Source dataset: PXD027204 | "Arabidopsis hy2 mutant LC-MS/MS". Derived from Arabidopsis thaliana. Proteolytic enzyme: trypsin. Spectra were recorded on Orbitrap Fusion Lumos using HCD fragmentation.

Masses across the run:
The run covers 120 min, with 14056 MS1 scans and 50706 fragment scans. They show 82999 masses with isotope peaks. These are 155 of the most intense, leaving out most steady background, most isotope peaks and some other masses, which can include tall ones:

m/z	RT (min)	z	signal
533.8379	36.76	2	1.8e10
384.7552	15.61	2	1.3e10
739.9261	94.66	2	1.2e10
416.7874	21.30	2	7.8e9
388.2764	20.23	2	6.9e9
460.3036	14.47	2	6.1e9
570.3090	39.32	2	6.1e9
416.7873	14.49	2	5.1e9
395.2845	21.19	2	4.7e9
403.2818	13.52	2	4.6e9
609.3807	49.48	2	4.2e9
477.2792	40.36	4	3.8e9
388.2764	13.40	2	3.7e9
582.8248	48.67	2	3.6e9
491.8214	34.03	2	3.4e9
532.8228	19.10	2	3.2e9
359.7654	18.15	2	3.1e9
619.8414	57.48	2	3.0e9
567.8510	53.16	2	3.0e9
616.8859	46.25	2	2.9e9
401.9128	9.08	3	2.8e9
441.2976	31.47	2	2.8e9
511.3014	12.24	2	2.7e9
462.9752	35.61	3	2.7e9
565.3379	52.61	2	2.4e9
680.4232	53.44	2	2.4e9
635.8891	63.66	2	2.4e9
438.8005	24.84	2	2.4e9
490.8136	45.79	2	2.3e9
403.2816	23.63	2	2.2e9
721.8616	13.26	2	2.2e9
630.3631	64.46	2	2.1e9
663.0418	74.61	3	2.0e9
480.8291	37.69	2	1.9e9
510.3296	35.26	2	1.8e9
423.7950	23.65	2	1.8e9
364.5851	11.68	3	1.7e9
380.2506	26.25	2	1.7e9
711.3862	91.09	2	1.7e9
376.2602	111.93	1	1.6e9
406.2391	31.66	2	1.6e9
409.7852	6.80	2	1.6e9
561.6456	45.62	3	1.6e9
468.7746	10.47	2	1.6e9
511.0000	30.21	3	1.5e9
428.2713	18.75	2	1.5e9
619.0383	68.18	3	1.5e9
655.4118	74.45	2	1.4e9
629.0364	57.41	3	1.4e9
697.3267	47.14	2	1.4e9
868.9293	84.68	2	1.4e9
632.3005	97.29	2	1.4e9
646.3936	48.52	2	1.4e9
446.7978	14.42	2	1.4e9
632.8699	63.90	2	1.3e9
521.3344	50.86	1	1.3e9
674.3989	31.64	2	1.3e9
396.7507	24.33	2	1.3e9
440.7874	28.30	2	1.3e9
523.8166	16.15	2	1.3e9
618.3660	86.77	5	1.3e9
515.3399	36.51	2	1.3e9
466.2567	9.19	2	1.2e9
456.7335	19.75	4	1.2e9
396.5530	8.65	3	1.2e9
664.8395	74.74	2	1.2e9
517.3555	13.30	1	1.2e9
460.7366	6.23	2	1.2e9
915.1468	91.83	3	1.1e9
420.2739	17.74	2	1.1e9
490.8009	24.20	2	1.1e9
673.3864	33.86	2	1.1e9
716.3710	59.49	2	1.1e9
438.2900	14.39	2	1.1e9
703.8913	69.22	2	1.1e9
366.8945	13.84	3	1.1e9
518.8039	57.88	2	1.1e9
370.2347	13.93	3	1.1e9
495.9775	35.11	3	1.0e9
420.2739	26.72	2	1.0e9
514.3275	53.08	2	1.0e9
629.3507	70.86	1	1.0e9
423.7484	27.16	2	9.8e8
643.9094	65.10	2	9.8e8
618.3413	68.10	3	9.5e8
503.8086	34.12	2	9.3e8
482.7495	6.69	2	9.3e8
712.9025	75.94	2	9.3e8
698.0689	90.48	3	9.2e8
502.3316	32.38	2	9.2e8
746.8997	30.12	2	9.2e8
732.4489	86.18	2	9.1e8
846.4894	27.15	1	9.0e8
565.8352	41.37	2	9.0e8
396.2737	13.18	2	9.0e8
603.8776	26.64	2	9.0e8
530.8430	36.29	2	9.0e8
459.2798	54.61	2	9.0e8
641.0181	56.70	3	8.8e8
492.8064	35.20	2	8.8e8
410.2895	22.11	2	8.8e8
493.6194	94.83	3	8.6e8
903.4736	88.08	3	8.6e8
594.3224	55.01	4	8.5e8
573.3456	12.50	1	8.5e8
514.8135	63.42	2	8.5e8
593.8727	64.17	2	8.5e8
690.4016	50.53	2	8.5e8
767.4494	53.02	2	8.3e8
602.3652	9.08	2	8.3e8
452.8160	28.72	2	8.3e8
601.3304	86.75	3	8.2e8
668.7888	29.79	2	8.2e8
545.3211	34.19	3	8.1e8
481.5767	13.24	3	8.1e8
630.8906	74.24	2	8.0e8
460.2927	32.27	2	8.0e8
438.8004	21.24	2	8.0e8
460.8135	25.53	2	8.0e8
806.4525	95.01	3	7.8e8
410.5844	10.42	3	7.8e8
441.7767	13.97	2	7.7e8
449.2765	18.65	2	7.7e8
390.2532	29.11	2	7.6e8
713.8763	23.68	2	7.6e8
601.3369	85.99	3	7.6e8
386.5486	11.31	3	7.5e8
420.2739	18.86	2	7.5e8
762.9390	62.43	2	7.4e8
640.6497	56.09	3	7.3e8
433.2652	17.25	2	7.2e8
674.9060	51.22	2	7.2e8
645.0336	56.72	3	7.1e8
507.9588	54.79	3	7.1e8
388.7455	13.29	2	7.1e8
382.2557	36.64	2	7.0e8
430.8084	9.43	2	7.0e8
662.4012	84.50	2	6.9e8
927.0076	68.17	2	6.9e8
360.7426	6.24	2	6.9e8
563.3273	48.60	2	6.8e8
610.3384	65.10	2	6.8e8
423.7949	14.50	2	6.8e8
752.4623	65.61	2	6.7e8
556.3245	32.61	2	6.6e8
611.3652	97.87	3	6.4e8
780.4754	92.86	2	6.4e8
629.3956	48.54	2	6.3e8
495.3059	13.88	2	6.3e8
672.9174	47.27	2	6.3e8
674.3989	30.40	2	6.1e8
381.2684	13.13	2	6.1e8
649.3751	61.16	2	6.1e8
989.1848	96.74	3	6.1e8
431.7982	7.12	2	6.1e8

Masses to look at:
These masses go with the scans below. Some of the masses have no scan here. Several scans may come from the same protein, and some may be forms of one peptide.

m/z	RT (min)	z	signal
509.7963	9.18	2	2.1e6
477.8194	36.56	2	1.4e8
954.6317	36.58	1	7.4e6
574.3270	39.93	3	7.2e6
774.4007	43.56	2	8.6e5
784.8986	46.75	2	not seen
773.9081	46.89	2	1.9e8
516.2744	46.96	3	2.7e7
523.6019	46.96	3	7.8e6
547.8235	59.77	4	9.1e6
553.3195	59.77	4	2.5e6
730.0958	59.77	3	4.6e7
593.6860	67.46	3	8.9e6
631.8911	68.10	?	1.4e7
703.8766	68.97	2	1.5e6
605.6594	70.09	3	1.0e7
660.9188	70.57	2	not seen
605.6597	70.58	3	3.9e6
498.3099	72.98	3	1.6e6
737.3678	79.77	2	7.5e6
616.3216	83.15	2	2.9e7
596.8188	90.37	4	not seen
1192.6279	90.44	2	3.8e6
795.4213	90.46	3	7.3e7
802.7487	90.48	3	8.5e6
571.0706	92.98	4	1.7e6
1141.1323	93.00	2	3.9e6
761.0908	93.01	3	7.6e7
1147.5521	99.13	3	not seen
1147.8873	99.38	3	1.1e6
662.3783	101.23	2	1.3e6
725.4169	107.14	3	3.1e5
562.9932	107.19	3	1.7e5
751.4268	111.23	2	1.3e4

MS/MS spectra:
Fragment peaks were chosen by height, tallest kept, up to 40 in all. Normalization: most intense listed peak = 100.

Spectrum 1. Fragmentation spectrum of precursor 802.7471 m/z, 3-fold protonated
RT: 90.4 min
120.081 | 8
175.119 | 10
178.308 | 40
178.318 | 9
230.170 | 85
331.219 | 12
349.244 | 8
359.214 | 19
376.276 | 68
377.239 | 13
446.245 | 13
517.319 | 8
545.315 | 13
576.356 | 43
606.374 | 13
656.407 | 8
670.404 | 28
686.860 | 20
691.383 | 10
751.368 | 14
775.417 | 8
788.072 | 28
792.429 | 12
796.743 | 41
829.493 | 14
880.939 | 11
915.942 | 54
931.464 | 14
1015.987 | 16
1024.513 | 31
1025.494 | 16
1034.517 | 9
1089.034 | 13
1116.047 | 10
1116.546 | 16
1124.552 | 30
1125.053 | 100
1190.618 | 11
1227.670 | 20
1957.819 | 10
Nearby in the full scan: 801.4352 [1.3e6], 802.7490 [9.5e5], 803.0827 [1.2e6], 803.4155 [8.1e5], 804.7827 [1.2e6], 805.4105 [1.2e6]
Matched peaks: nothing assigned
Match: not identified

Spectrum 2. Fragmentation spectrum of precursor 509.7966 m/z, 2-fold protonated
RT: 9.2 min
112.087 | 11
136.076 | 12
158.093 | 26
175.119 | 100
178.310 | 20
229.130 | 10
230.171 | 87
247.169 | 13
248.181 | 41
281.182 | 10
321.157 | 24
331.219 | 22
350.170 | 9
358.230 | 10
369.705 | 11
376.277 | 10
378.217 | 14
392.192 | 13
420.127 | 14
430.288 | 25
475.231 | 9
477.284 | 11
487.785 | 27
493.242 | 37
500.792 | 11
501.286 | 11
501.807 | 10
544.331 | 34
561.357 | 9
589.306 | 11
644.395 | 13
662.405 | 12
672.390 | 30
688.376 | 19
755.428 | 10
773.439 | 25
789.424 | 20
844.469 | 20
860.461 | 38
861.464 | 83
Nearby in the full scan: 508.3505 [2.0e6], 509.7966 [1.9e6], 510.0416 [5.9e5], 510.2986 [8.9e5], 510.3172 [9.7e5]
Matched peaks:
  112.087 immonium R-NH3
  158.093 y1-NH3
  175.119 y1
  229.130 y2-NH3
  230.171 whole tag
  331.219 b1
  430.288 b2
  500.792 precursor-H2O 2+
  501.286 precursor-NH3 2+
  544.331 b3
  589.306 y5
  644.395 a4
  672.390 b4
  688.376 y6
  755.428 b5-H2O
  773.439 b5
  844.469 b6
Match: [TMT6plex]-TVNQTAR, confident, 99%

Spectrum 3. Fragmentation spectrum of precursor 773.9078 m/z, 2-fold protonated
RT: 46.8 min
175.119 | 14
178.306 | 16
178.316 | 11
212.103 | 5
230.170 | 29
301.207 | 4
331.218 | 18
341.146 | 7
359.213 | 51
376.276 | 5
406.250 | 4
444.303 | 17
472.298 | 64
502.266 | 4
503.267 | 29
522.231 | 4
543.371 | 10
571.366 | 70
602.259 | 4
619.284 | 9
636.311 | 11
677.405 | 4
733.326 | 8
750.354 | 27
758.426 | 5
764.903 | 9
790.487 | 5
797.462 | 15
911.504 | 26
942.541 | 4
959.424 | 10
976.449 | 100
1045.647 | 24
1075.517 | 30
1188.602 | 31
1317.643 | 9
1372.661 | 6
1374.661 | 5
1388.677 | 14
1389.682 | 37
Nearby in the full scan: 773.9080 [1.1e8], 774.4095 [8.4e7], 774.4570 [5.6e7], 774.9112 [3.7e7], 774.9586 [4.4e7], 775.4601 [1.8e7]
Matched peaks:
  175.119 y1
  212.103 internal-NP
  230.170 whole tag
  331.218 a1
  341.146 internal-PEN
  359.213 b1
  444.303 a2
  472.298 b2
  522.231 y4-NH3
  543.371 a3
  571.366 b3
  619.284 y5-NH3
  636.311 y5
  733.326 y6-NH3
  750.354 y6
  764.903 precursor-H2O 2+
  797.462 b5
  911.504 b6
  959.424 y8-NH3
  976.449 y8
  1075.517 y9
  1188.602 y10
Match: [TMT6plex]-EIVPENPNSYR, confident, 99%

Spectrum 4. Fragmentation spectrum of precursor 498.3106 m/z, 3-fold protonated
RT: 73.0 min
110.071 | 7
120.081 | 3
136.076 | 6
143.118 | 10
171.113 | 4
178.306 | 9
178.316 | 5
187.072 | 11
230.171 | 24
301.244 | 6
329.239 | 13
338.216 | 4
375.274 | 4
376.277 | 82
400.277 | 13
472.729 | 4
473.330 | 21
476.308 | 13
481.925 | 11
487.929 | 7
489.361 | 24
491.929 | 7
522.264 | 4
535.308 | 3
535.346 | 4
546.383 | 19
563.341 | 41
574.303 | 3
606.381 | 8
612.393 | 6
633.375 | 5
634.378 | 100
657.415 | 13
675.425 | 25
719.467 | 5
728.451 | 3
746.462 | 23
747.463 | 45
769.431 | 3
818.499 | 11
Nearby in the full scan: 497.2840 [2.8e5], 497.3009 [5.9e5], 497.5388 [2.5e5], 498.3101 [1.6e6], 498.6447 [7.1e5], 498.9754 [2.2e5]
Matched peaks:
  136.076 immonium Y
  230.171 whole tag
  338.216 y4 2+
  376.277 y1
  489.361 y2
  657.415 y4-H2O
  675.425 y4
  719.467 a5
  728.451 y5-H2O
  746.462 y5
  747.463 b5
  818.499 b6
Match: [TMT6plex]-AYLAVAADLK[TMT6plex], tentative, 50%

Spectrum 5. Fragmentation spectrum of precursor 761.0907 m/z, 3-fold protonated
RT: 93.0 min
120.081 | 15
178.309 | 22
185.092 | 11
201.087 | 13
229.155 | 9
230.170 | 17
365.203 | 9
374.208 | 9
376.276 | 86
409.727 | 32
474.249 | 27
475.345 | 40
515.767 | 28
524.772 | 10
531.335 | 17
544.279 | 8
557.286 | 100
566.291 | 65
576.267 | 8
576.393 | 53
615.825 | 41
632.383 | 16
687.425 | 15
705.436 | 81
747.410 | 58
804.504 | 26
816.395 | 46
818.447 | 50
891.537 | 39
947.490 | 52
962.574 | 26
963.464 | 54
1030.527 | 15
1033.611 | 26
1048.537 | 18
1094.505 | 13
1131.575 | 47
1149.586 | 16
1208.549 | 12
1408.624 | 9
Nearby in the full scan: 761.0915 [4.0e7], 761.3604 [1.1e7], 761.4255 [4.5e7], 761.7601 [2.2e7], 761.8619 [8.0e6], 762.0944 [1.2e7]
Matched peaks:
  201.087 internal-AE
  230.170 whole tag
  376.276 y1
  475.345 y2
  531.335 b3
  576.393 y3
  632.383 b4
  687.425 y4-H2O
  705.436 y4
  747.410 b5
  804.504 y5
  818.447 b6
  891.537 y6
  947.490 b7
  962.574 y7
  1030.527 b8-H2O
  1033.611 y8
  1048.537 b8
  1131.575 b9-H2O
  1149.586 b9
Match: [TMT6plex]-STLTDAETTVAASVETVK[TMT6plex], confident, 99%

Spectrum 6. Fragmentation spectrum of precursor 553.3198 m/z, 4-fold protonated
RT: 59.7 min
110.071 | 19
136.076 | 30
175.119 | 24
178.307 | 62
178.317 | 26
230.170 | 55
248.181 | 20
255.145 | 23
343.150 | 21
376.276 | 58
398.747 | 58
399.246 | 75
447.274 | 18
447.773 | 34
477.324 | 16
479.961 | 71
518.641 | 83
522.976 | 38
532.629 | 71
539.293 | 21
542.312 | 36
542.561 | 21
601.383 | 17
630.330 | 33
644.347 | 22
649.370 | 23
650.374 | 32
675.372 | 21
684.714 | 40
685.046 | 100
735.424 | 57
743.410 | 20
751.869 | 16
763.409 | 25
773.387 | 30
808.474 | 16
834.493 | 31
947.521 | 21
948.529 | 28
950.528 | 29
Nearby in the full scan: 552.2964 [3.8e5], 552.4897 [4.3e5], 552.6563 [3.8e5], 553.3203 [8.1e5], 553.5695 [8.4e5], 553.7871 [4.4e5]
Matched peaks: nothing assigned
Match: no reliable match

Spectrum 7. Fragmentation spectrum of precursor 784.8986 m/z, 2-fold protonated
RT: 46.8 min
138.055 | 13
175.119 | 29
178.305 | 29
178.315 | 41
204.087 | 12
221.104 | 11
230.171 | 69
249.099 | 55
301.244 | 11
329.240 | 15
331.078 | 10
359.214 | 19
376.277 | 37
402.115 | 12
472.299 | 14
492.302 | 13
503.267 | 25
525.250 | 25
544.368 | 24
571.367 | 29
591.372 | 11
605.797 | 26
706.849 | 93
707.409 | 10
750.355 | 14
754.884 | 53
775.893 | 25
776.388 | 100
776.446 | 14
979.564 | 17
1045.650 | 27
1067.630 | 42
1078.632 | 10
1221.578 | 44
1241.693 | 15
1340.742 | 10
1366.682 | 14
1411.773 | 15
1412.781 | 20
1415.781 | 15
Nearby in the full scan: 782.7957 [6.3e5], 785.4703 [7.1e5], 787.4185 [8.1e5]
Relative to scan 3, this peptide measures about 21.98 Da heavier. The peaks in common include scan 3's b1, b2, b3, y1 and y6.
Matched peaks:
  175.119 y1
  230.171 whole tag
  359.214 b1
  472.299 b2
  571.367 b3
  605.797 y10 2+
  750.355 y6
  775.893 precursor-H2O 2+
  776.388 precursor-NH3 2+
Match: [TMT6plex]-EIVPENPNSYR with a sodium ion in place of a proton (+21.982 Da); the site is not settled, fairly confident, 90%

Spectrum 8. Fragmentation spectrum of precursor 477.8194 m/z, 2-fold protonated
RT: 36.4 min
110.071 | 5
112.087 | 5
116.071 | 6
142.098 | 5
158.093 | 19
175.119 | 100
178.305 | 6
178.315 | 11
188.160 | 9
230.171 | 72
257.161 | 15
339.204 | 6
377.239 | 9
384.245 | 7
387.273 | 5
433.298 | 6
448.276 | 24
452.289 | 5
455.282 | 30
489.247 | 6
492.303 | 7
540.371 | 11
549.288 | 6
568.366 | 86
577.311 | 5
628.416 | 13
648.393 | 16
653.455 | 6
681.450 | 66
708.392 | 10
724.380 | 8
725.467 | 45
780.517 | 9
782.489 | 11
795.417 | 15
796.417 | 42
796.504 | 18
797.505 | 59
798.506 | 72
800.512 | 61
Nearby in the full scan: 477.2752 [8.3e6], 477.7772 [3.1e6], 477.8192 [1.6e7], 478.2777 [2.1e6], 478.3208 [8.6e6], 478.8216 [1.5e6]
Matched peaks:
  112.087 immonium R-NH3
  158.093 y1-NH3
  175.119 y1
  230.171 whole tag
  257.161 y2-NH3
  384.245 b2
  387.273 y3
  455.282 b3
  540.371 a4
  568.366 b4
  628.416 y6
  653.455 a5
  681.450 b5
  780.517 b6
Match: [TMT6plex]-PGAIIVR, confident, 99%

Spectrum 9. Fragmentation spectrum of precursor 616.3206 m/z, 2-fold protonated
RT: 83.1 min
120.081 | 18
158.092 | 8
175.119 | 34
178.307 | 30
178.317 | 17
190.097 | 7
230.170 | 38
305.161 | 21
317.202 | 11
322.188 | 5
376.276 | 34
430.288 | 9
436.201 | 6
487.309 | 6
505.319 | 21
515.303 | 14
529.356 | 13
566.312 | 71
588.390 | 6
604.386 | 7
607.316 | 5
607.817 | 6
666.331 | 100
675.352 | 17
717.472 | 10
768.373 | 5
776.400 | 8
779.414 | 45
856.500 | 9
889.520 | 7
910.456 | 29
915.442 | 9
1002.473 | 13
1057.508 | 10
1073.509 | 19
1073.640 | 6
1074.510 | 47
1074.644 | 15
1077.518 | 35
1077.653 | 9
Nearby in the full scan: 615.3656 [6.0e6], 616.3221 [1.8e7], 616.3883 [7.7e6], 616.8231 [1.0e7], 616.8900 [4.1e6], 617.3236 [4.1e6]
Matched peaks:
  120.081 immonium F
  158.092 y1-NH3
  175.119 y1
  230.170 whole tag
  305.161 y2-NH3
  317.202 b1
  322.188 y2
  436.201 y3-NH3
  566.312 y4
  607.316 precursor-H2O 2+
  607.817 precursor-H2O 2+ M+1
  666.331 b4
  768.373 y6
  779.414 b5
  910.456 b6
  915.442 y7
Match: [TMT6plex]-SFSDIMFR, confident, 99%

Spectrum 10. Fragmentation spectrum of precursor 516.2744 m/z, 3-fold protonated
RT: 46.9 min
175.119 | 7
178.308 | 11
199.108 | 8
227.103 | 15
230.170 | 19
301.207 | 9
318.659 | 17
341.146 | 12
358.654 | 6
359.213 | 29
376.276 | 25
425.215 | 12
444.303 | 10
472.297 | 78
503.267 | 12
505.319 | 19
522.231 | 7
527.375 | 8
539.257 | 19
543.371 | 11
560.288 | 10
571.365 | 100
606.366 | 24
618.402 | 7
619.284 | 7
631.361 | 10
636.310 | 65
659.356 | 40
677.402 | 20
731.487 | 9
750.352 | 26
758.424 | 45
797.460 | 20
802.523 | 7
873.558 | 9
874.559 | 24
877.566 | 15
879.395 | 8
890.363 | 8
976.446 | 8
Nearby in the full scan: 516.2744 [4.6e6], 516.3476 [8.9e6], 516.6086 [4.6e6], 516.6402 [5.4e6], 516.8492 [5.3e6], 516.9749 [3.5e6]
Same neutral mass as scan 3, at another charge and at about the same time. Recurring here: that scan's b1, b2, b3, b5, y1, y5, y6 and y8.
Matched peaks:
  175.119 y1
  199.108 internal-PE-CO
  227.103 internal-PE
  230.170 whole tag
  318.659 y5 2+
  341.146 internal-PEN
  359.213 b1
  425.215 y3
  444.303 a2
  472.297 b2
  522.231 y4-NH3
  539.257 y4
  543.371 a3
  571.365 b3
  619.284 y5-NH3
  636.310 y5
  750.352 y6
  797.460 b5
  879.395 y7
  976.446 y8
Match: [TMT6plex]-EIVPENPNSYR, confident, 99%

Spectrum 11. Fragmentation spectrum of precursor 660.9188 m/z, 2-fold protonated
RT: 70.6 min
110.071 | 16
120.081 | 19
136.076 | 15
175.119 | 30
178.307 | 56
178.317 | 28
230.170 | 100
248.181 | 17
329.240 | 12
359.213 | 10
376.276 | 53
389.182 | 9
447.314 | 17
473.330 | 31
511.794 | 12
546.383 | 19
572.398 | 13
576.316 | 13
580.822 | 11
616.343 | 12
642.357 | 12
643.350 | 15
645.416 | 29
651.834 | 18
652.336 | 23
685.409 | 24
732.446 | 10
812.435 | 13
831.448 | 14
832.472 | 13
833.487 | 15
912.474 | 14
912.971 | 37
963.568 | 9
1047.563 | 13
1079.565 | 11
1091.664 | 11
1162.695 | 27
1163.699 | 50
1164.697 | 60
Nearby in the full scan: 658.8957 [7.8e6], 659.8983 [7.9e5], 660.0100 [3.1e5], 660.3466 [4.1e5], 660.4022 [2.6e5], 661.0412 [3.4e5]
Matched peaks:
  120.081 immonium F
  230.170 whole tag
  329.240 b1
  376.276 y1
  685.409 b5
  832.472 b6
Match: [TMT6plex]-VVGEAFIK[TMT6plex], leaning, 80%

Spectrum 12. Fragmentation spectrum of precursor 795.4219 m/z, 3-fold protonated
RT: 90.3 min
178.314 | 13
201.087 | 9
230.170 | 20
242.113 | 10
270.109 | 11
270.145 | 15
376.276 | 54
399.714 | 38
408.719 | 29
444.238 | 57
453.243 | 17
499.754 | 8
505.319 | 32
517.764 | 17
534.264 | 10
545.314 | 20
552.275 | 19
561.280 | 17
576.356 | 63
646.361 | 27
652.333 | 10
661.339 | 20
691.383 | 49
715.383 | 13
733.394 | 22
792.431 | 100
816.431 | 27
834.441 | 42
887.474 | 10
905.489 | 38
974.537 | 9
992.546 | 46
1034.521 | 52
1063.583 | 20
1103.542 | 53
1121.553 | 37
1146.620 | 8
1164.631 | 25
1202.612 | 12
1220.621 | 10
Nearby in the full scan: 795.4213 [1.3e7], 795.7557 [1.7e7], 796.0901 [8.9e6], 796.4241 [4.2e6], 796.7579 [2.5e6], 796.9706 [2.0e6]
Matched peaks:
  201.087 internal-AE
  230.170 whole tag
  376.276 y1
  505.319 y2
  545.314 b3
  576.356 y3
  646.361 b4
  691.383 y4
  715.383 b5-H2O
  733.394 b5
  792.431 y5
  816.431 b6-H2O
  834.441 b6
  887.474 b7-H2O
  974.537 y7-H2O
  992.546 y7
  1034.521 b8
  1063.583 y8
  1103.542 b9-H2O
  1121.553 b9
  1146.620 y9-H2O
  1164.631 y9
  1202.612 b10-H2O
  1220.621 b10
Match: [TMT6plex]-ESVTSTAESVTASLTDAEK[TMT6plex], confident, 99%

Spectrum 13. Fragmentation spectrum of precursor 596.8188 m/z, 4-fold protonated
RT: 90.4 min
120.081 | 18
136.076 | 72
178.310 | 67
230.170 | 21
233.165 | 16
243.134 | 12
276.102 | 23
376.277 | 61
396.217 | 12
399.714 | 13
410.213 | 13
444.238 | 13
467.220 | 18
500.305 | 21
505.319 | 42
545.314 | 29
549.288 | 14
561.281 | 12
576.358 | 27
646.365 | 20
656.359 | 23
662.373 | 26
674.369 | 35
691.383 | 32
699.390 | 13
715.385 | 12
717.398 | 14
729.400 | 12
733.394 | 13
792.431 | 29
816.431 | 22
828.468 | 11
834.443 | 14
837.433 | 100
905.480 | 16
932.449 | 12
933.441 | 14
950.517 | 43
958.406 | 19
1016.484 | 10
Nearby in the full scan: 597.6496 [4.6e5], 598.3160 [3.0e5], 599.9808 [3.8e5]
Same neutral mass as scan 12, at another charge and at about the same time. Shared peaks include scan 12's b4, b5, b6, y1, y2, y3, y4 and y5.
Matched peaks:
  230.170 whole tag
  376.277 y1
  505.319 y2
  545.314 b3
  576.358 y3
  646.365 b4
  691.383 y4
  715.385 b5-H2O
  733.394 b5
  792.431 y5
  816.431 b6-H2O
  834.443 b6
  905.480 b7
Match: [TMT6plex]-ESVTSTAESVTASLTDAEK[TMT6plex], confident, 99%

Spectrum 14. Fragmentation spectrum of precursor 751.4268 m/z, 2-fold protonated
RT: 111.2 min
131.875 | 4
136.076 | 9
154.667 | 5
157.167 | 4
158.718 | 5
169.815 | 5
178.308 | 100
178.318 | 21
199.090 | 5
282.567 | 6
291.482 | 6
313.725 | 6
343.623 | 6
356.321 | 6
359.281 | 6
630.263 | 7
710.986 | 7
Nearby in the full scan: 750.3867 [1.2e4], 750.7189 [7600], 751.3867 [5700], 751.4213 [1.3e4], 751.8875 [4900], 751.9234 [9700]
Matched peaks: nothing assigned
Match: none found

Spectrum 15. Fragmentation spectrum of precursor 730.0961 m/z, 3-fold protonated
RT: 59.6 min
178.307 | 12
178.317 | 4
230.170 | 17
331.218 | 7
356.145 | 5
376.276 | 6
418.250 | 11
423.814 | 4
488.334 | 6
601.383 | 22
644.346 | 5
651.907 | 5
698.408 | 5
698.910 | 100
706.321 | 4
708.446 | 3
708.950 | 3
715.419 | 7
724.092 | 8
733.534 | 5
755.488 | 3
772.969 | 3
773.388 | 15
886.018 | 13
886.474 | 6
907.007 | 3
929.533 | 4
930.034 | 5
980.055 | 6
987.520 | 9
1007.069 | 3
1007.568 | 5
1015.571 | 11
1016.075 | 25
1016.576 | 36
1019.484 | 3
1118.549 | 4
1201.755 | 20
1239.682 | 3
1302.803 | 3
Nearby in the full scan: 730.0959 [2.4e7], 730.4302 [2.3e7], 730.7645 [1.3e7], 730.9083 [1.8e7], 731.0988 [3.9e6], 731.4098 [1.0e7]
Matched peaks:
  230.170 whole tag
  331.218 b1
  356.145 internal-PEE
  376.276 y1
  418.250 b2
  423.814 y3 2+
  488.334 y4 2+
  601.383 y6 2+
  644.346 b4
  651.907 y7 2+
  708.446 y8 2+
  708.950 y8 2+ M+1
  724.092 precursor-H2O 3+
  733.534 y2
  772.969 y9 2+
  773.388 b5
  886.018 y11 2+
  886.474 b6
  907.007 b12 2+
  929.533 y12 2+
  930.034 y12 2+ M+1
  987.520 b7
  1201.755 y6
  1302.803 y7
Match: [TMT6plex]-TSPEELTPEEIK[TMT6plex]K[TMT6plex], confident, 99%

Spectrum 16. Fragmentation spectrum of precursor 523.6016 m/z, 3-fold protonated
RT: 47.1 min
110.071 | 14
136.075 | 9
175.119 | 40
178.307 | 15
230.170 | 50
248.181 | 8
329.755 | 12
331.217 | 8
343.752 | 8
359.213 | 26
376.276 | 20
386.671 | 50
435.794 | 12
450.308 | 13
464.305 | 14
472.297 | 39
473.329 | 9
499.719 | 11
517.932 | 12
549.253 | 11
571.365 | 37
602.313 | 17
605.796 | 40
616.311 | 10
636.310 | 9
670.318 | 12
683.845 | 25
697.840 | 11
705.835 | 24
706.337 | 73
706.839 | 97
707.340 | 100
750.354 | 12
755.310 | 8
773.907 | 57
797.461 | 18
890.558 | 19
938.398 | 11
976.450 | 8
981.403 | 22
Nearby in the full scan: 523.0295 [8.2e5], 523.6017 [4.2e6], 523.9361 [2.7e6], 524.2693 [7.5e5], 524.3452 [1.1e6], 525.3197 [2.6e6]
Same neutral mass as scan 7, in a different charge state and at about the same time. Recurring here: scan 7's b1, b2, b3, y1, y6 and y10 2+.
Matched peaks:
  136.075 immonium Y
  175.119 y1
  230.170 whole tag
  331.217 a1
  359.213 b1
  472.297 b2
  499.719 y8 2+
  549.253 y9 2+
  571.365 b3
  605.796 y10 2+
  636.310 y5
  750.354 y6
  981.403 y8-NH3
Match: [TMT6plex]-EIVPENPNSYR with a sodium ion in place of a proton (+21.982 Da) (unlocalised), fairly confident, 90%

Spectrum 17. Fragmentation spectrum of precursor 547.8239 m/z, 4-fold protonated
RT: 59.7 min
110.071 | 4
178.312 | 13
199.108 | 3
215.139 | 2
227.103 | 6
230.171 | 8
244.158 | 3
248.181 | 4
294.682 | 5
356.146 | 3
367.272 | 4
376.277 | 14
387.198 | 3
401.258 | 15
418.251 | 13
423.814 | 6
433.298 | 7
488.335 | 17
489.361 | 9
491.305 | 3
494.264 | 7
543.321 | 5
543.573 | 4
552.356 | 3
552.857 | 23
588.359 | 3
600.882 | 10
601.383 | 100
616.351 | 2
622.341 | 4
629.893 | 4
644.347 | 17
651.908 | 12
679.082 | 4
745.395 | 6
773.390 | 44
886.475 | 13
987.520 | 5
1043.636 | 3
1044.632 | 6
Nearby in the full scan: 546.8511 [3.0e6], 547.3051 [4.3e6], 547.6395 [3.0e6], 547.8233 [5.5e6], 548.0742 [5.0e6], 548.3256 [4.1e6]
Same neutral mass as scan 15, at another charge and at about the same time. The peaks in common include that scan's b5, b6, b7, y1, y3 2+, y4 2+, y6 2+ and y7 2+.
Matched peaks:
  199.108 internal-TP
  215.139 internal-LT
  227.103 internal-PE
  230.171 whole tag
  356.146 internal-PEE
  367.272 y2 2+
  376.277 y1
  401.258 y6 3+
  418.251 b2
  423.814 y3 2+
  488.335 y4 2+
  543.321 precursor-H2O 4+
  543.573 precursor-NH3 4+
  552.857 y5 2+
  601.383 y6 2+
  616.351 a4
  644.347 b4
  651.908 y7 2+
  745.395 a5
  773.390 b5
  886.475 b6
  987.520 b7
Match: [TMT6plex]-TSPEELTPEEIK[TMT6plex]K[TMT6plex], confident, 99%

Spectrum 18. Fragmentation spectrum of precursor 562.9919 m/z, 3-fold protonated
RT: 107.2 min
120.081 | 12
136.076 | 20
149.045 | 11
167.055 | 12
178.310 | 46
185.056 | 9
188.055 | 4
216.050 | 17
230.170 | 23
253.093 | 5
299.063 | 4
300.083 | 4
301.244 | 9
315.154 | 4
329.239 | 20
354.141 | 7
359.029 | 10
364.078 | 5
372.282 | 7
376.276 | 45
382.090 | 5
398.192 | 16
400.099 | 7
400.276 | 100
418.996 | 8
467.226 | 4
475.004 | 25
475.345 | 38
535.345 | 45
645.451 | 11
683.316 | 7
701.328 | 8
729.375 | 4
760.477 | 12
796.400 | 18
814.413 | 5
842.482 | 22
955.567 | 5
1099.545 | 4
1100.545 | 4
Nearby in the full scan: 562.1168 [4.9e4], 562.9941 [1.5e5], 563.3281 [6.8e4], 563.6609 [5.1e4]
Matched peaks:
  120.081 immonium F
  230.170 whole tag
  253.093 b2
  354.141 b3
  376.276 y1
  467.226 b4
  475.345 y2
  645.451 y4
  683.316 b6-H2O
  701.328 b6
  760.477 y5
  796.400 b7-H2O
  814.413 b7
  1099.545 b10
  1100.545 b10 M+1
Match: DHTIFSLIDGLVK[TMT6plex], confident, 99%

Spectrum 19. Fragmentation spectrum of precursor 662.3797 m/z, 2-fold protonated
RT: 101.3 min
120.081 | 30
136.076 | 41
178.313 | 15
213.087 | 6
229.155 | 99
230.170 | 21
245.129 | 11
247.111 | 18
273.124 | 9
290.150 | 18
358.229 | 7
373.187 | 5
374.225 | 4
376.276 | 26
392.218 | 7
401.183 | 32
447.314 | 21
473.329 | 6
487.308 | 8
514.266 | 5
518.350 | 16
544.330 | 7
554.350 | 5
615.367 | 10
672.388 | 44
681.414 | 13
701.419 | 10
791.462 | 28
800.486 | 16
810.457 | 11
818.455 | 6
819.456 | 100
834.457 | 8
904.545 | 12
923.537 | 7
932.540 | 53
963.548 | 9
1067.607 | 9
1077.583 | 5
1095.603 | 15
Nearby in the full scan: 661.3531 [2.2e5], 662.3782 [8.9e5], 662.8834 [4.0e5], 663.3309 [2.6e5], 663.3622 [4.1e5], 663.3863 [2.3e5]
Matched peaks:
  120.081 immonium F
  136.076 immonium Y
  229.155 y2
  230.170 whole tag
  374.225 b2
  392.218 y3
  487.308 b3
  544.330 b4
  615.367 b5
  672.388 b6
  791.462 a7
  819.456 b7
  904.545 a8
  932.540 b8
  1067.607 a9
  1077.583 b9-H2O
  1095.603 b9
Match: [TMT6plex]-GSIGAGFIYPL, confident, 99%

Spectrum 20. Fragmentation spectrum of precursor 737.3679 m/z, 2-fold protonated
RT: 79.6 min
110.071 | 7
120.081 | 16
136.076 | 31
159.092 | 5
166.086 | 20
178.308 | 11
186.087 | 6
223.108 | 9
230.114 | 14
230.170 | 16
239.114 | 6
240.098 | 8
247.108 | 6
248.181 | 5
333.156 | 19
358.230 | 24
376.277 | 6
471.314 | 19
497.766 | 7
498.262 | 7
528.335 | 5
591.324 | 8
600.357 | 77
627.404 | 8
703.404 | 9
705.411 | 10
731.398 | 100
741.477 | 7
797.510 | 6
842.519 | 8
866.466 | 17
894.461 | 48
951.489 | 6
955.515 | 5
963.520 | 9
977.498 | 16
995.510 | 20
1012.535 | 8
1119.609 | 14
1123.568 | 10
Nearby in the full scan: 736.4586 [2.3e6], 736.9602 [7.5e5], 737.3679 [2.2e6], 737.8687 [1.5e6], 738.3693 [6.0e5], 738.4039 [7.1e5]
Matched peaks:
  120.081 immonium F
  136.076 immonium Y
  166.086 y1
  186.087 internal-QG
  223.108 y2
  230.114 internal-TQ
  230.170 whole tag
  333.156 y3-H2O
  358.230 b1
  471.314 b2
  600.357 b3
  703.404 a4
  731.398 b4
  866.466 a5
  894.461 b5
  977.498 b6-H2O
  995.510 b6
  1123.568 b7
Match: [TMT6plex]-QIEMYTQQGF, confident, 99%

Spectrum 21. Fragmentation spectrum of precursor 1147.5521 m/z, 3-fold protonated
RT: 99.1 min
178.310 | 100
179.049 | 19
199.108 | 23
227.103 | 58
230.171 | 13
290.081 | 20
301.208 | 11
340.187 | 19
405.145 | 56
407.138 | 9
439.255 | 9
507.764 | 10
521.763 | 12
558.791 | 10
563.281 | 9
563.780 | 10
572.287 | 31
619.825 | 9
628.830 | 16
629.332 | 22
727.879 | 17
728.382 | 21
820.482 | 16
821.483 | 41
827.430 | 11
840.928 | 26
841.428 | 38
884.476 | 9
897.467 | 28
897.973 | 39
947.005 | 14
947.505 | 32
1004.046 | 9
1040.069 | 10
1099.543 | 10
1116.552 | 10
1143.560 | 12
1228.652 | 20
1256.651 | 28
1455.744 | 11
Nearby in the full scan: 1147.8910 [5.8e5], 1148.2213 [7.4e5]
Matched peaks:
  179.049 y1
  230.171 whole tag
  290.081 y2-H2O
  340.187 internal-PEL
  405.145 y3
  439.255 internal-PELV
  521.763 b6 2+
  563.281 b7-H2O 2+
  563.780 b7-H2O 2+ M+1
  572.287 b7 2+
  619.825 b8-H2O 2+
  628.830 b8 2+
  629.332 b8 2+ M+1
  727.879 b10 2+
  728.382 b10 2+ M+1
  840.928 b12 2+
  841.428 b12 2+ M+1
  897.467 b13 2+
  897.973 b13 2+ M+1
  947.005 b14 2+
  947.505 b14 2+ M+1
  1143.560 b7
  1228.652 a8
  1256.651 b8
Match: [TMT6plex]-RENYSYTLPTPELVLASASVDDAEANPEC[Carbamidomethyl], fairly confident, 90%

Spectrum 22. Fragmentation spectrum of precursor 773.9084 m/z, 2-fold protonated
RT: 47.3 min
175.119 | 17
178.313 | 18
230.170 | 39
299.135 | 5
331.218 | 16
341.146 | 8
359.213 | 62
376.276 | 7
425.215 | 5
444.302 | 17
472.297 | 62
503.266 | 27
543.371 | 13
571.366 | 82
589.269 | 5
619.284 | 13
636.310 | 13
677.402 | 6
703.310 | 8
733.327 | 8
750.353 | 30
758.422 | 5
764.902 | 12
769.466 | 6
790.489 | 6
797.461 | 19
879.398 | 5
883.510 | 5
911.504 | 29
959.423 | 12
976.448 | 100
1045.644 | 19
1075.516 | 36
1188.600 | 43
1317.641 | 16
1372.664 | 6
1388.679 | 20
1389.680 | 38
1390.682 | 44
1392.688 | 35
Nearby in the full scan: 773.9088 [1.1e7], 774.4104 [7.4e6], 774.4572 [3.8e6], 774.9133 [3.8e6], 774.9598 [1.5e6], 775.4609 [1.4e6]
The same neutral mass as scan 10, at another charge and at about the same time. The peaks in common include scan 10's b3, b5, y1, y3, y5, y6, y7 and y8.
Matched peaks:
  175.119 y1
  230.170 whole tag
  299.135 internal-PNS
  331.218 a1
  341.146 internal-PEN
  359.213 b1
  425.215 y3
  444.302 a2
  472.297 b2
  543.371 a3
  571.366 b3
  619.284 y5-NH3
  636.310 y5
  733.327 y6-NH3
  750.353 y6
  764.902 precursor-H2O 2+
  769.466 a5
  797.461 b5
  879.398 y7
  883.510 a6
  911.504 b6
  959.423 y8-NH3
  976.448 y8
  1075.516 y9
  1188.600 y10
Match: [TMT6plex]-EIVPENPNSYR, confident, 99%

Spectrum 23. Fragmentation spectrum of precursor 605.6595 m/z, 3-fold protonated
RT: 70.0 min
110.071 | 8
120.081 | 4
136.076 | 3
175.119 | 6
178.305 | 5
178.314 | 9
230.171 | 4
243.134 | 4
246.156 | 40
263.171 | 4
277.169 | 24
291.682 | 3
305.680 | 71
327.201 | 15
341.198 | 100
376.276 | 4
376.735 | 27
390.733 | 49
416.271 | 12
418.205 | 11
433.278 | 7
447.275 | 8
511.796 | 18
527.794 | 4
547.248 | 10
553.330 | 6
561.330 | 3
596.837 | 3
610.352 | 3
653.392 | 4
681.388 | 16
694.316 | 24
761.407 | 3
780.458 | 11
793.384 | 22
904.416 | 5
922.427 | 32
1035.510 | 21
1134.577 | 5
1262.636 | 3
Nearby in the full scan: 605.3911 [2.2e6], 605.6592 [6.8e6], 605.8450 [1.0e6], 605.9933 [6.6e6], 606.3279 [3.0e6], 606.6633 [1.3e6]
Matched peaks:
  110.071 immonium H
  120.081 immonium F
  175.119 y1
  230.171 whole tag
  243.134 internal-IE
  246.156 y2
  277.169 b3 2+
  305.680 b4 2+
  341.198 b5 2+
  390.733 b6 2+
  416.271 b2
  418.205 y4
  447.275 b7 2+
  511.796 b8 2+
  547.248 y5
  553.330 b3
  561.330 b9 2+
  610.352 b4
  653.392 a5
  681.388 b5
  694.316 y6
  780.458 b6
  793.384 y7
  904.416 y8-H2O
  922.427 y8
  1035.510 y9
  1134.577 y10
  1262.636 y12
Match: [TMT6plex]-SVHGAVIEVFEGDAR, confident, 99%

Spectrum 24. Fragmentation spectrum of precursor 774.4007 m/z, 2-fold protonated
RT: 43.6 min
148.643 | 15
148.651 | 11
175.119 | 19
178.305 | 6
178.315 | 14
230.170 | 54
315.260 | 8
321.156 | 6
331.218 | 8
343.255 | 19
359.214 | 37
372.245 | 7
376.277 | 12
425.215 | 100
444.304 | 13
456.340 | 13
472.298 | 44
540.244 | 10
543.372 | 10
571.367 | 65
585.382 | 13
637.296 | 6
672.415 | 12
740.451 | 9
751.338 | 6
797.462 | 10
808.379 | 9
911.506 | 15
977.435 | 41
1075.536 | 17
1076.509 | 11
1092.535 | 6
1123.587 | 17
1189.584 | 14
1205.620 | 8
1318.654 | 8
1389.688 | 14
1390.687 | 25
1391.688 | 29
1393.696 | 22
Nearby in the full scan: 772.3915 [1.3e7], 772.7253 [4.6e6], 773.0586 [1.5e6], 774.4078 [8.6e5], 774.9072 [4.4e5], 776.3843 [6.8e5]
Against scan 22, this peptide measures about 0.98 Da heavier. Shared peaks include that scan's b1, b2, b3, b5, b6, y1 and y3. Moved by the same mass: that scan's y5 to 637.296, y6 to 751.338, y8 to 977.435, y9 to 1076.509, y10 to 1189.584.
Matched peaks:
  175.119 y1
  230.170 whole tag
  321.156 y2-NH3
  331.218 a1
  359.214 b1
  425.215 y3
  444.304 a2
  472.298 b2
  540.244 y4
  543.372 a3
  571.367 b3
  637.296 y5
  751.338 y6
  797.462 b5
  911.506 b6
  977.435 y8
  1076.509 y9
  1123.587 b8
  1189.584 y10
Match: [TMT6plex]-EIVPENPN[Deamidated]SYR, confident, 99%

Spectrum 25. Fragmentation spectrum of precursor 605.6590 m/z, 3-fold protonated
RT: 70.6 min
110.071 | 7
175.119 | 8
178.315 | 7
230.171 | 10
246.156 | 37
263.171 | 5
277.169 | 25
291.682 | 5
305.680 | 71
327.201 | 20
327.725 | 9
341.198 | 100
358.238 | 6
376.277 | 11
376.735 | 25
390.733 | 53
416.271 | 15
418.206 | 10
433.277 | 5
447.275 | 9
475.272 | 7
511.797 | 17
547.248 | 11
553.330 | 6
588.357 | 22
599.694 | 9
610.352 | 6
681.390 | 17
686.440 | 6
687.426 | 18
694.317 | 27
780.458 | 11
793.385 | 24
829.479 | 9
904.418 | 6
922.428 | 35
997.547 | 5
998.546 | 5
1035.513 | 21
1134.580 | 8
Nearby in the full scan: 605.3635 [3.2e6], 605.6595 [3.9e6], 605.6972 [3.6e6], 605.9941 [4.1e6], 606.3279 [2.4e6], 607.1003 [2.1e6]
Same precursor as scan 23. Shared peaks include scan 23's y2, y4, y5, y6, y7, y8, y9 and y10.
Matched peaks:
  110.071 immonium H
  175.119 y1
  230.171 whole tag
  246.156 y2
  277.169 b3 2+
  305.680 b4 2+
  341.198 b5 2+
  390.733 b6 2+
  416.271 b2
  418.206 y4
  447.275 b7 2+
  511.797 b8 2+
  547.248 y5
  553.330 b3
  610.352 b4
  681.390 b5
  694.317 y6
  780.458 b6
  793.385 y7
  904.418 y8-H2O
  922.428 y8
  1035.513 y9
  1134.580 y10
Match: [TMT6plex]-SVHGAVIEVFEGDAR, confident, 99%

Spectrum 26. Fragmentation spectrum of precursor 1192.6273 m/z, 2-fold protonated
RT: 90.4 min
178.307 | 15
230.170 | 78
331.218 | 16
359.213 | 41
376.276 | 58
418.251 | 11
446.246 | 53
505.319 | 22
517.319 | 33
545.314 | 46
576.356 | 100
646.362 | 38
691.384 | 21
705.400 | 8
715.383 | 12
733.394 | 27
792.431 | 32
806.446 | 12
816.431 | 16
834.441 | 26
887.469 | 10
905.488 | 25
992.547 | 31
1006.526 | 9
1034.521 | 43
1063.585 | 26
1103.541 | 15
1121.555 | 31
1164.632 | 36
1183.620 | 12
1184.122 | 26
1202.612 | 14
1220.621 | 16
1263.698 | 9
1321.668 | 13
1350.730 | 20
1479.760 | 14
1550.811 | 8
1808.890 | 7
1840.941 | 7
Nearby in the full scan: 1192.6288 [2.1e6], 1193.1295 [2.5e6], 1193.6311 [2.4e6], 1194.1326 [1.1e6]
Same neutral mass as scan 12, in a different charge state and at about the same time. The peaks in common include that scan's y1, y2, y3, y4, y5, y7, y8 and y9.
Matched peaks:
  230.170 whole tag
  331.218 a1
  359.213 b1
  376.276 y1
  418.251 a2
  446.246 b2
  505.319 y2
  517.319 a3
  545.314 b3
  576.356 y3
  646.362 b4
  691.384 y4
  705.400 a5
  715.383 b5-H2O
  733.394 b5
  792.431 y5
  806.446 a6
  816.431 b6-H2O
  834.441 b6
  887.469 b7-H2O
  992.547 y7
  1006.526 a8
  1034.521 b8
  1063.585 y8
  1103.541 b9-H2O
  1121.555 b9
  1164.632 y9
  1183.620 precursor-H2O 2+
  1184.122 precursor-NH3 2+
  1202.612 b10-H2O
  1220.621 b10
  1263.698 y10
  1321.668 b11
  1350.730 y11
  1550.811 y13
  1808.890 b16
Match: [TMT6plex]-ESVTSTAESVTASLTDAEK[TMT6plex], confident, 99%

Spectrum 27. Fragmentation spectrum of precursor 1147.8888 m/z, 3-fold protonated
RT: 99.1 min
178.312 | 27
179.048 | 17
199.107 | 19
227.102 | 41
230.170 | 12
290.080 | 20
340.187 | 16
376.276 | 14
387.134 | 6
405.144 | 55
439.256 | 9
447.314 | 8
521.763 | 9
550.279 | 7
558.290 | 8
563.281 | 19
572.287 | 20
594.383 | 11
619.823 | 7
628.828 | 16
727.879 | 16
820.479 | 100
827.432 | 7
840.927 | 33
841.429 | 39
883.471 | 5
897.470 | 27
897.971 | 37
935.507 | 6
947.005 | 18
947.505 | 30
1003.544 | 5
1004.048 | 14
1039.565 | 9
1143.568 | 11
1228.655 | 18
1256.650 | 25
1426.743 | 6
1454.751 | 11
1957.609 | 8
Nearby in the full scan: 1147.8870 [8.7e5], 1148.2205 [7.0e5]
Matched peaks:
  179.048 y1
  199.107 internal-PT
  227.102 internal-PE
  230.170 whole tag
  290.080 y2-H2O
  340.187 internal-PEL
  387.134 y3-H2O
  405.144 y3
  439.256 internal-PELV
  521.763 b6 2+
  563.281 b7-H2O 2+
  572.287 b7 2+
  619.823 b8-H2O 2+
  628.828 b8 2+
  727.879 b10 2+
  840.927 b12 2+
  841.429 b12 2+ M+1
  897.470 b13 2+
  897.971 b13 2+ M+1
  947.005 b14 2+
  947.505 b14 2+ M+1
  1003.544 b15 2+
  1004.048 b15 2+ M+1
  1143.568 b7
  1228.655 a8
  1256.650 b8
  1454.751 b10
Match: [TMT6plex]-RENYSYTLPTPELVLASASVDDAEANPEC[Carbamidomethyl] via the M+1 peak, fairly confident, 90%

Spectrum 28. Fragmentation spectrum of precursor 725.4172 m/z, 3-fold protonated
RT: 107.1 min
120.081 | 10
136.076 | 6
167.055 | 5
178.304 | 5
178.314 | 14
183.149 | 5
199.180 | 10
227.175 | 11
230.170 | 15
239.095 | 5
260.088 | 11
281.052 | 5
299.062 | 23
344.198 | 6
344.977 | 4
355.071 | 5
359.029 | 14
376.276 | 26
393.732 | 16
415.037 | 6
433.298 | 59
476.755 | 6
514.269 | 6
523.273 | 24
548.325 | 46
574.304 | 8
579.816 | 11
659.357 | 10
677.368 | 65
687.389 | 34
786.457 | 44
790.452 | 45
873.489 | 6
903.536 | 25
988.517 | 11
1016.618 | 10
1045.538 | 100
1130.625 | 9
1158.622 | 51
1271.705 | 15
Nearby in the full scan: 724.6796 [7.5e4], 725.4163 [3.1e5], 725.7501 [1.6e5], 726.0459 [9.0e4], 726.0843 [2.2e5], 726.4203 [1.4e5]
Matched peaks:
  199.180 internal-II-CO
  227.175 internal-II
  230.170 whole tag
  260.088 internal-SDG
  376.276 y1
  433.298 y2
  548.325 y3
  574.304 b3
  659.357 y4-H2O
  677.368 y4
  687.389 b4
  786.457 b5
  790.452 y5
  873.489 b6
  903.536 y6
  988.517 b7
  1016.618 y7
  1045.538 b8
  1130.625 a9
  1158.622 b9
  1271.705 b10
Match: [TMT6plex]-ENTLVSDGIILLEDGK[TMT6plex], confident, 99%

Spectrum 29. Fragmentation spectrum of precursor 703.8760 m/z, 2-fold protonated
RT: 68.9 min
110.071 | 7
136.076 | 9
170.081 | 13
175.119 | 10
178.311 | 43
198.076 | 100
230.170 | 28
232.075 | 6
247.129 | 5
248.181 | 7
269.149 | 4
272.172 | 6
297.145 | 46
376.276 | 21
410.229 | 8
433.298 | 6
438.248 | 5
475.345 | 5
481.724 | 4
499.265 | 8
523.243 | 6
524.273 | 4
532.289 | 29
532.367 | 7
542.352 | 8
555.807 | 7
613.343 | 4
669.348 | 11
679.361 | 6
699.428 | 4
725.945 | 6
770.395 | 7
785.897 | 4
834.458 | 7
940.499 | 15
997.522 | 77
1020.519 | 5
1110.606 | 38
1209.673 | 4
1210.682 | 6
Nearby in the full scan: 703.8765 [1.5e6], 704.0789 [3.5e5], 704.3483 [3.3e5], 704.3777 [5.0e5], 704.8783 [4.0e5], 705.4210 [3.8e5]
Matched peaks: nothing assigned
Match: not identified

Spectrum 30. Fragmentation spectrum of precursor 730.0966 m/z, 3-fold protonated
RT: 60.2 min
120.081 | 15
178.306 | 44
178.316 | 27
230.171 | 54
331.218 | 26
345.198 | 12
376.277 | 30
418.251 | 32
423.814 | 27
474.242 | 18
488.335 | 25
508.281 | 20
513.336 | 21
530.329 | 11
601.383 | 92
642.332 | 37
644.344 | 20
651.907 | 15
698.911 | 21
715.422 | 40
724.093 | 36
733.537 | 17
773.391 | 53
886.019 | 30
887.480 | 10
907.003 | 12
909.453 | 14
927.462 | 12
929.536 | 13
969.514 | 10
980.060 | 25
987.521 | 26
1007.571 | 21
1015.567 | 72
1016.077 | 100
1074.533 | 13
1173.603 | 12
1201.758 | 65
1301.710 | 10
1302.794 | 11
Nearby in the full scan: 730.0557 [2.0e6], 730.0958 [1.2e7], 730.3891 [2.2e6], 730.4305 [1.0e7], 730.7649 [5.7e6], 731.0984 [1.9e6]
Same neutral mass as scan 17, at another charge and at about the same time. The peaks in common include that scan's b4, b5, b7, y1, y3 2+, y4 2+, y6 2+ and y7 2+.
Matched peaks:
  230.171 whole tag
  331.218 b1
  376.277 y1
  418.251 b2
  423.814 y3 2+
  488.335 y4 2+
  601.383 y6 2+
  644.344 b4
  651.907 y7 2+
  724.093 precursor-H2O 3+
  733.537 y2
  773.391 b5
  886.019 y11 2+
  907.003 b12 2+
  929.536 y12 2+
  969.514 b7-H2O
  987.521 b7
  1201.758 y6
Match: [TMT6plex]-TSPEELTPEEIK[TMT6plex]K[TMT6plex], confident, 99%

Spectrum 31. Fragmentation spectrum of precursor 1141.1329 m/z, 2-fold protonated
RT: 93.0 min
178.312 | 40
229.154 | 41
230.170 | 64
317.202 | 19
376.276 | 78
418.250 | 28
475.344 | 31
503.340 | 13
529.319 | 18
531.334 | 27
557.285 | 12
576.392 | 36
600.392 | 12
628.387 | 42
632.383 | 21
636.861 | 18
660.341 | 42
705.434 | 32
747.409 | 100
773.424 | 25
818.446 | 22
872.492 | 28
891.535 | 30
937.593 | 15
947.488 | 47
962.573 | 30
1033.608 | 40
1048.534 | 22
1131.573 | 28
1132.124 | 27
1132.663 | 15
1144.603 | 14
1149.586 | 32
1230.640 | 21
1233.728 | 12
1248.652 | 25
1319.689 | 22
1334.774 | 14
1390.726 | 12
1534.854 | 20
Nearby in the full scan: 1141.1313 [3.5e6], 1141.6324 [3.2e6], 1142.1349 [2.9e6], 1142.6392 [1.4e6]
Same neutral mass as scan 5, at another charge and at about the same time. Shared peaks include scan 5's b9, y1, y2, y3, y4, y6, y7 and y8.
Matched peaks:
  230.170 whole tag
  317.202 b1
  376.276 y1
  418.250 b2
  475.344 y2
  503.340 a3
  531.334 b3
  576.392 y3
  632.383 b4
  705.434 y4
  747.409 b5
  818.446 b6
  891.535 y6
  947.488 b7
  962.573 y7
  1033.608 y8
  1048.534 b8
  1131.573 b9-H2O
  1132.124 precursor-H2O 2+
  1149.586 b9
  1230.640 b10-H2O
  1233.728 y10
  1248.652 b10
  1319.689 b11
  1334.774 y11
  1390.726 b12
  1534.854 y13
Match: [TMT6plex]-STLTDAETTVAASVETVK[TMT6plex], confident, 99%

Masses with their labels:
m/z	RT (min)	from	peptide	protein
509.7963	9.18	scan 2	[TMT6plex]-TVNQTAR	Expressed protein (O80858)
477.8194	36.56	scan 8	[TMT6plex]-PGAIIVR	RPL27
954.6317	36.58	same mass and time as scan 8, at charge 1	[TMT6plex]-PGAIIVR	RPL27
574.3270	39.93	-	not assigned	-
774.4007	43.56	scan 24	[TMT6plex]-EIVPENPN[Deamidated]SYR	RPL27
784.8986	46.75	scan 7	[TMT6plex]-EIVPENPNSYR plus a sodium ion in place of a proton (+21.982 Da), site not determined	RPL27
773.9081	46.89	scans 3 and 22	[TMT6plex]-EIVPENPNSYR	RPL27
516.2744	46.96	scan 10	[TMT6plex]-EIVPENPNSYR	RPL27
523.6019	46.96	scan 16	[TMT6plex]-EIVPENPNSYR + a sodium ion in place of a proton (+21.982 Da) (site open)	RPL27
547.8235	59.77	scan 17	[TMT6plex]-TSPEELTPEEIK[TMT6plex]K[TMT6plex]	THFS
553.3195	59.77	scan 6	not assigned	-
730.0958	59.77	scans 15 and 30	[TMT6plex]-TSPEELTPEEIK[TMT6plex]K[TMT6plex]	THFS
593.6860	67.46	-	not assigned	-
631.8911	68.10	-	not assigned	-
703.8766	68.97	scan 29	not assigned	-
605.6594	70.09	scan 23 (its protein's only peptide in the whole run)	[TMT6plex]-SVHGAVIEVFEGDAR	UspA domain-containing protein (A0A5S9X7V0) (rests on one peptide)
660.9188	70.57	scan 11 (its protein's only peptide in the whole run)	[TMT6plex]-VVGEAFIK[TMT6plex] (uncertain)	PER60, if the peptide is right (rests on one peptide)
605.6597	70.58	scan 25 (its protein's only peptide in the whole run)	[TMT6plex]-SVHGAVIEVFEGDAR	UspA domain-containing protein (A0A5S9X7V0) (rests on one peptide)
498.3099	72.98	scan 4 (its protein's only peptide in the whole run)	[TMT6plex]-AYLAVAADLK[TMT6plex] (uncertain)	APPB1, if the peptide is right (rests on one peptide)
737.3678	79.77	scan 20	[TMT6plex]-QIEMYTQQGF	THFS
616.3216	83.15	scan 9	[TMT6plex]-SFSDIMFR	THFS
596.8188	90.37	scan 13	[TMT6plex]-ESVTSTAESVTASLTDAEK[TMT6plex]	Expressed protein (O80858)
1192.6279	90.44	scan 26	[TMT6plex]-ESVTSTAESVTASLTDAEK[TMT6plex]	Expressed protein (O80858)
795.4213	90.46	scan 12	[TMT6plex]-ESVTSTAESVTASLTDAEK[TMT6plex]	Expressed protein (O80858)
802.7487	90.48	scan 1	not assigned	-
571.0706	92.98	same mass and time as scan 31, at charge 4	[TMT6plex]-STLTDAETTVAASVETVK[TMT6plex]	Expressed protein (O80858)
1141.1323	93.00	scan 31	[TMT6plex]-STLTDAETTVAASVETVK[TMT6plex]	Expressed protein (O80858)
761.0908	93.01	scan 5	[TMT6plex]-STLTDAETTVAASVETVK[TMT6plex]	Expressed protein (O80858)
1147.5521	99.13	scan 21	[TMT6plex]-RENYSYTLPTPELVLASASVDDAEANPEC[Carbamidomethyl]	RPL27
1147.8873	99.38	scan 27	[TMT6plex]-RENYSYTLPTPELVLASASVDDAEANPEC[Carbamidomethyl] via the M+1 peak	RPL27
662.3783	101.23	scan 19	[TMT6plex]-GSIGAGFIYPL	THFS
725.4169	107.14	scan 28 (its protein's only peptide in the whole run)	[TMT6plex]-ENTLVSDGIILLEDGK[TMT6plex]	AGD11 (rests on one peptide)
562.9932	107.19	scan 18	DHTIFSLIDGLVK[TMT6plex]	RPL27
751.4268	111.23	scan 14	not assigned	-

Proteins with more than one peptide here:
- Scans 2, 5, 12, 13, 26 and 31: 3 peptides of Expressed protein (At2g30930, O80858). These scans cover residues 17-60 of its 164 residues.
- Scans 3, 7, 8, 10, 16, 18, 21, 22, 24 and 27: 4 peptides of Large ribosomal subunit protein bL27c (RPL27, Q9FLN4). These scans cover residues 90-96, 113-125, 142-152 and 170-198 of its 198 residues.
- Scans 9, 15, 17, 19, 20 and 30: 4 peptides of Formate--tetrahydrofolate ligase (THFS, Q9SPK5). These scans cover residues 187-194, 204-216, 547-556 and 592-602 of its 634 residues.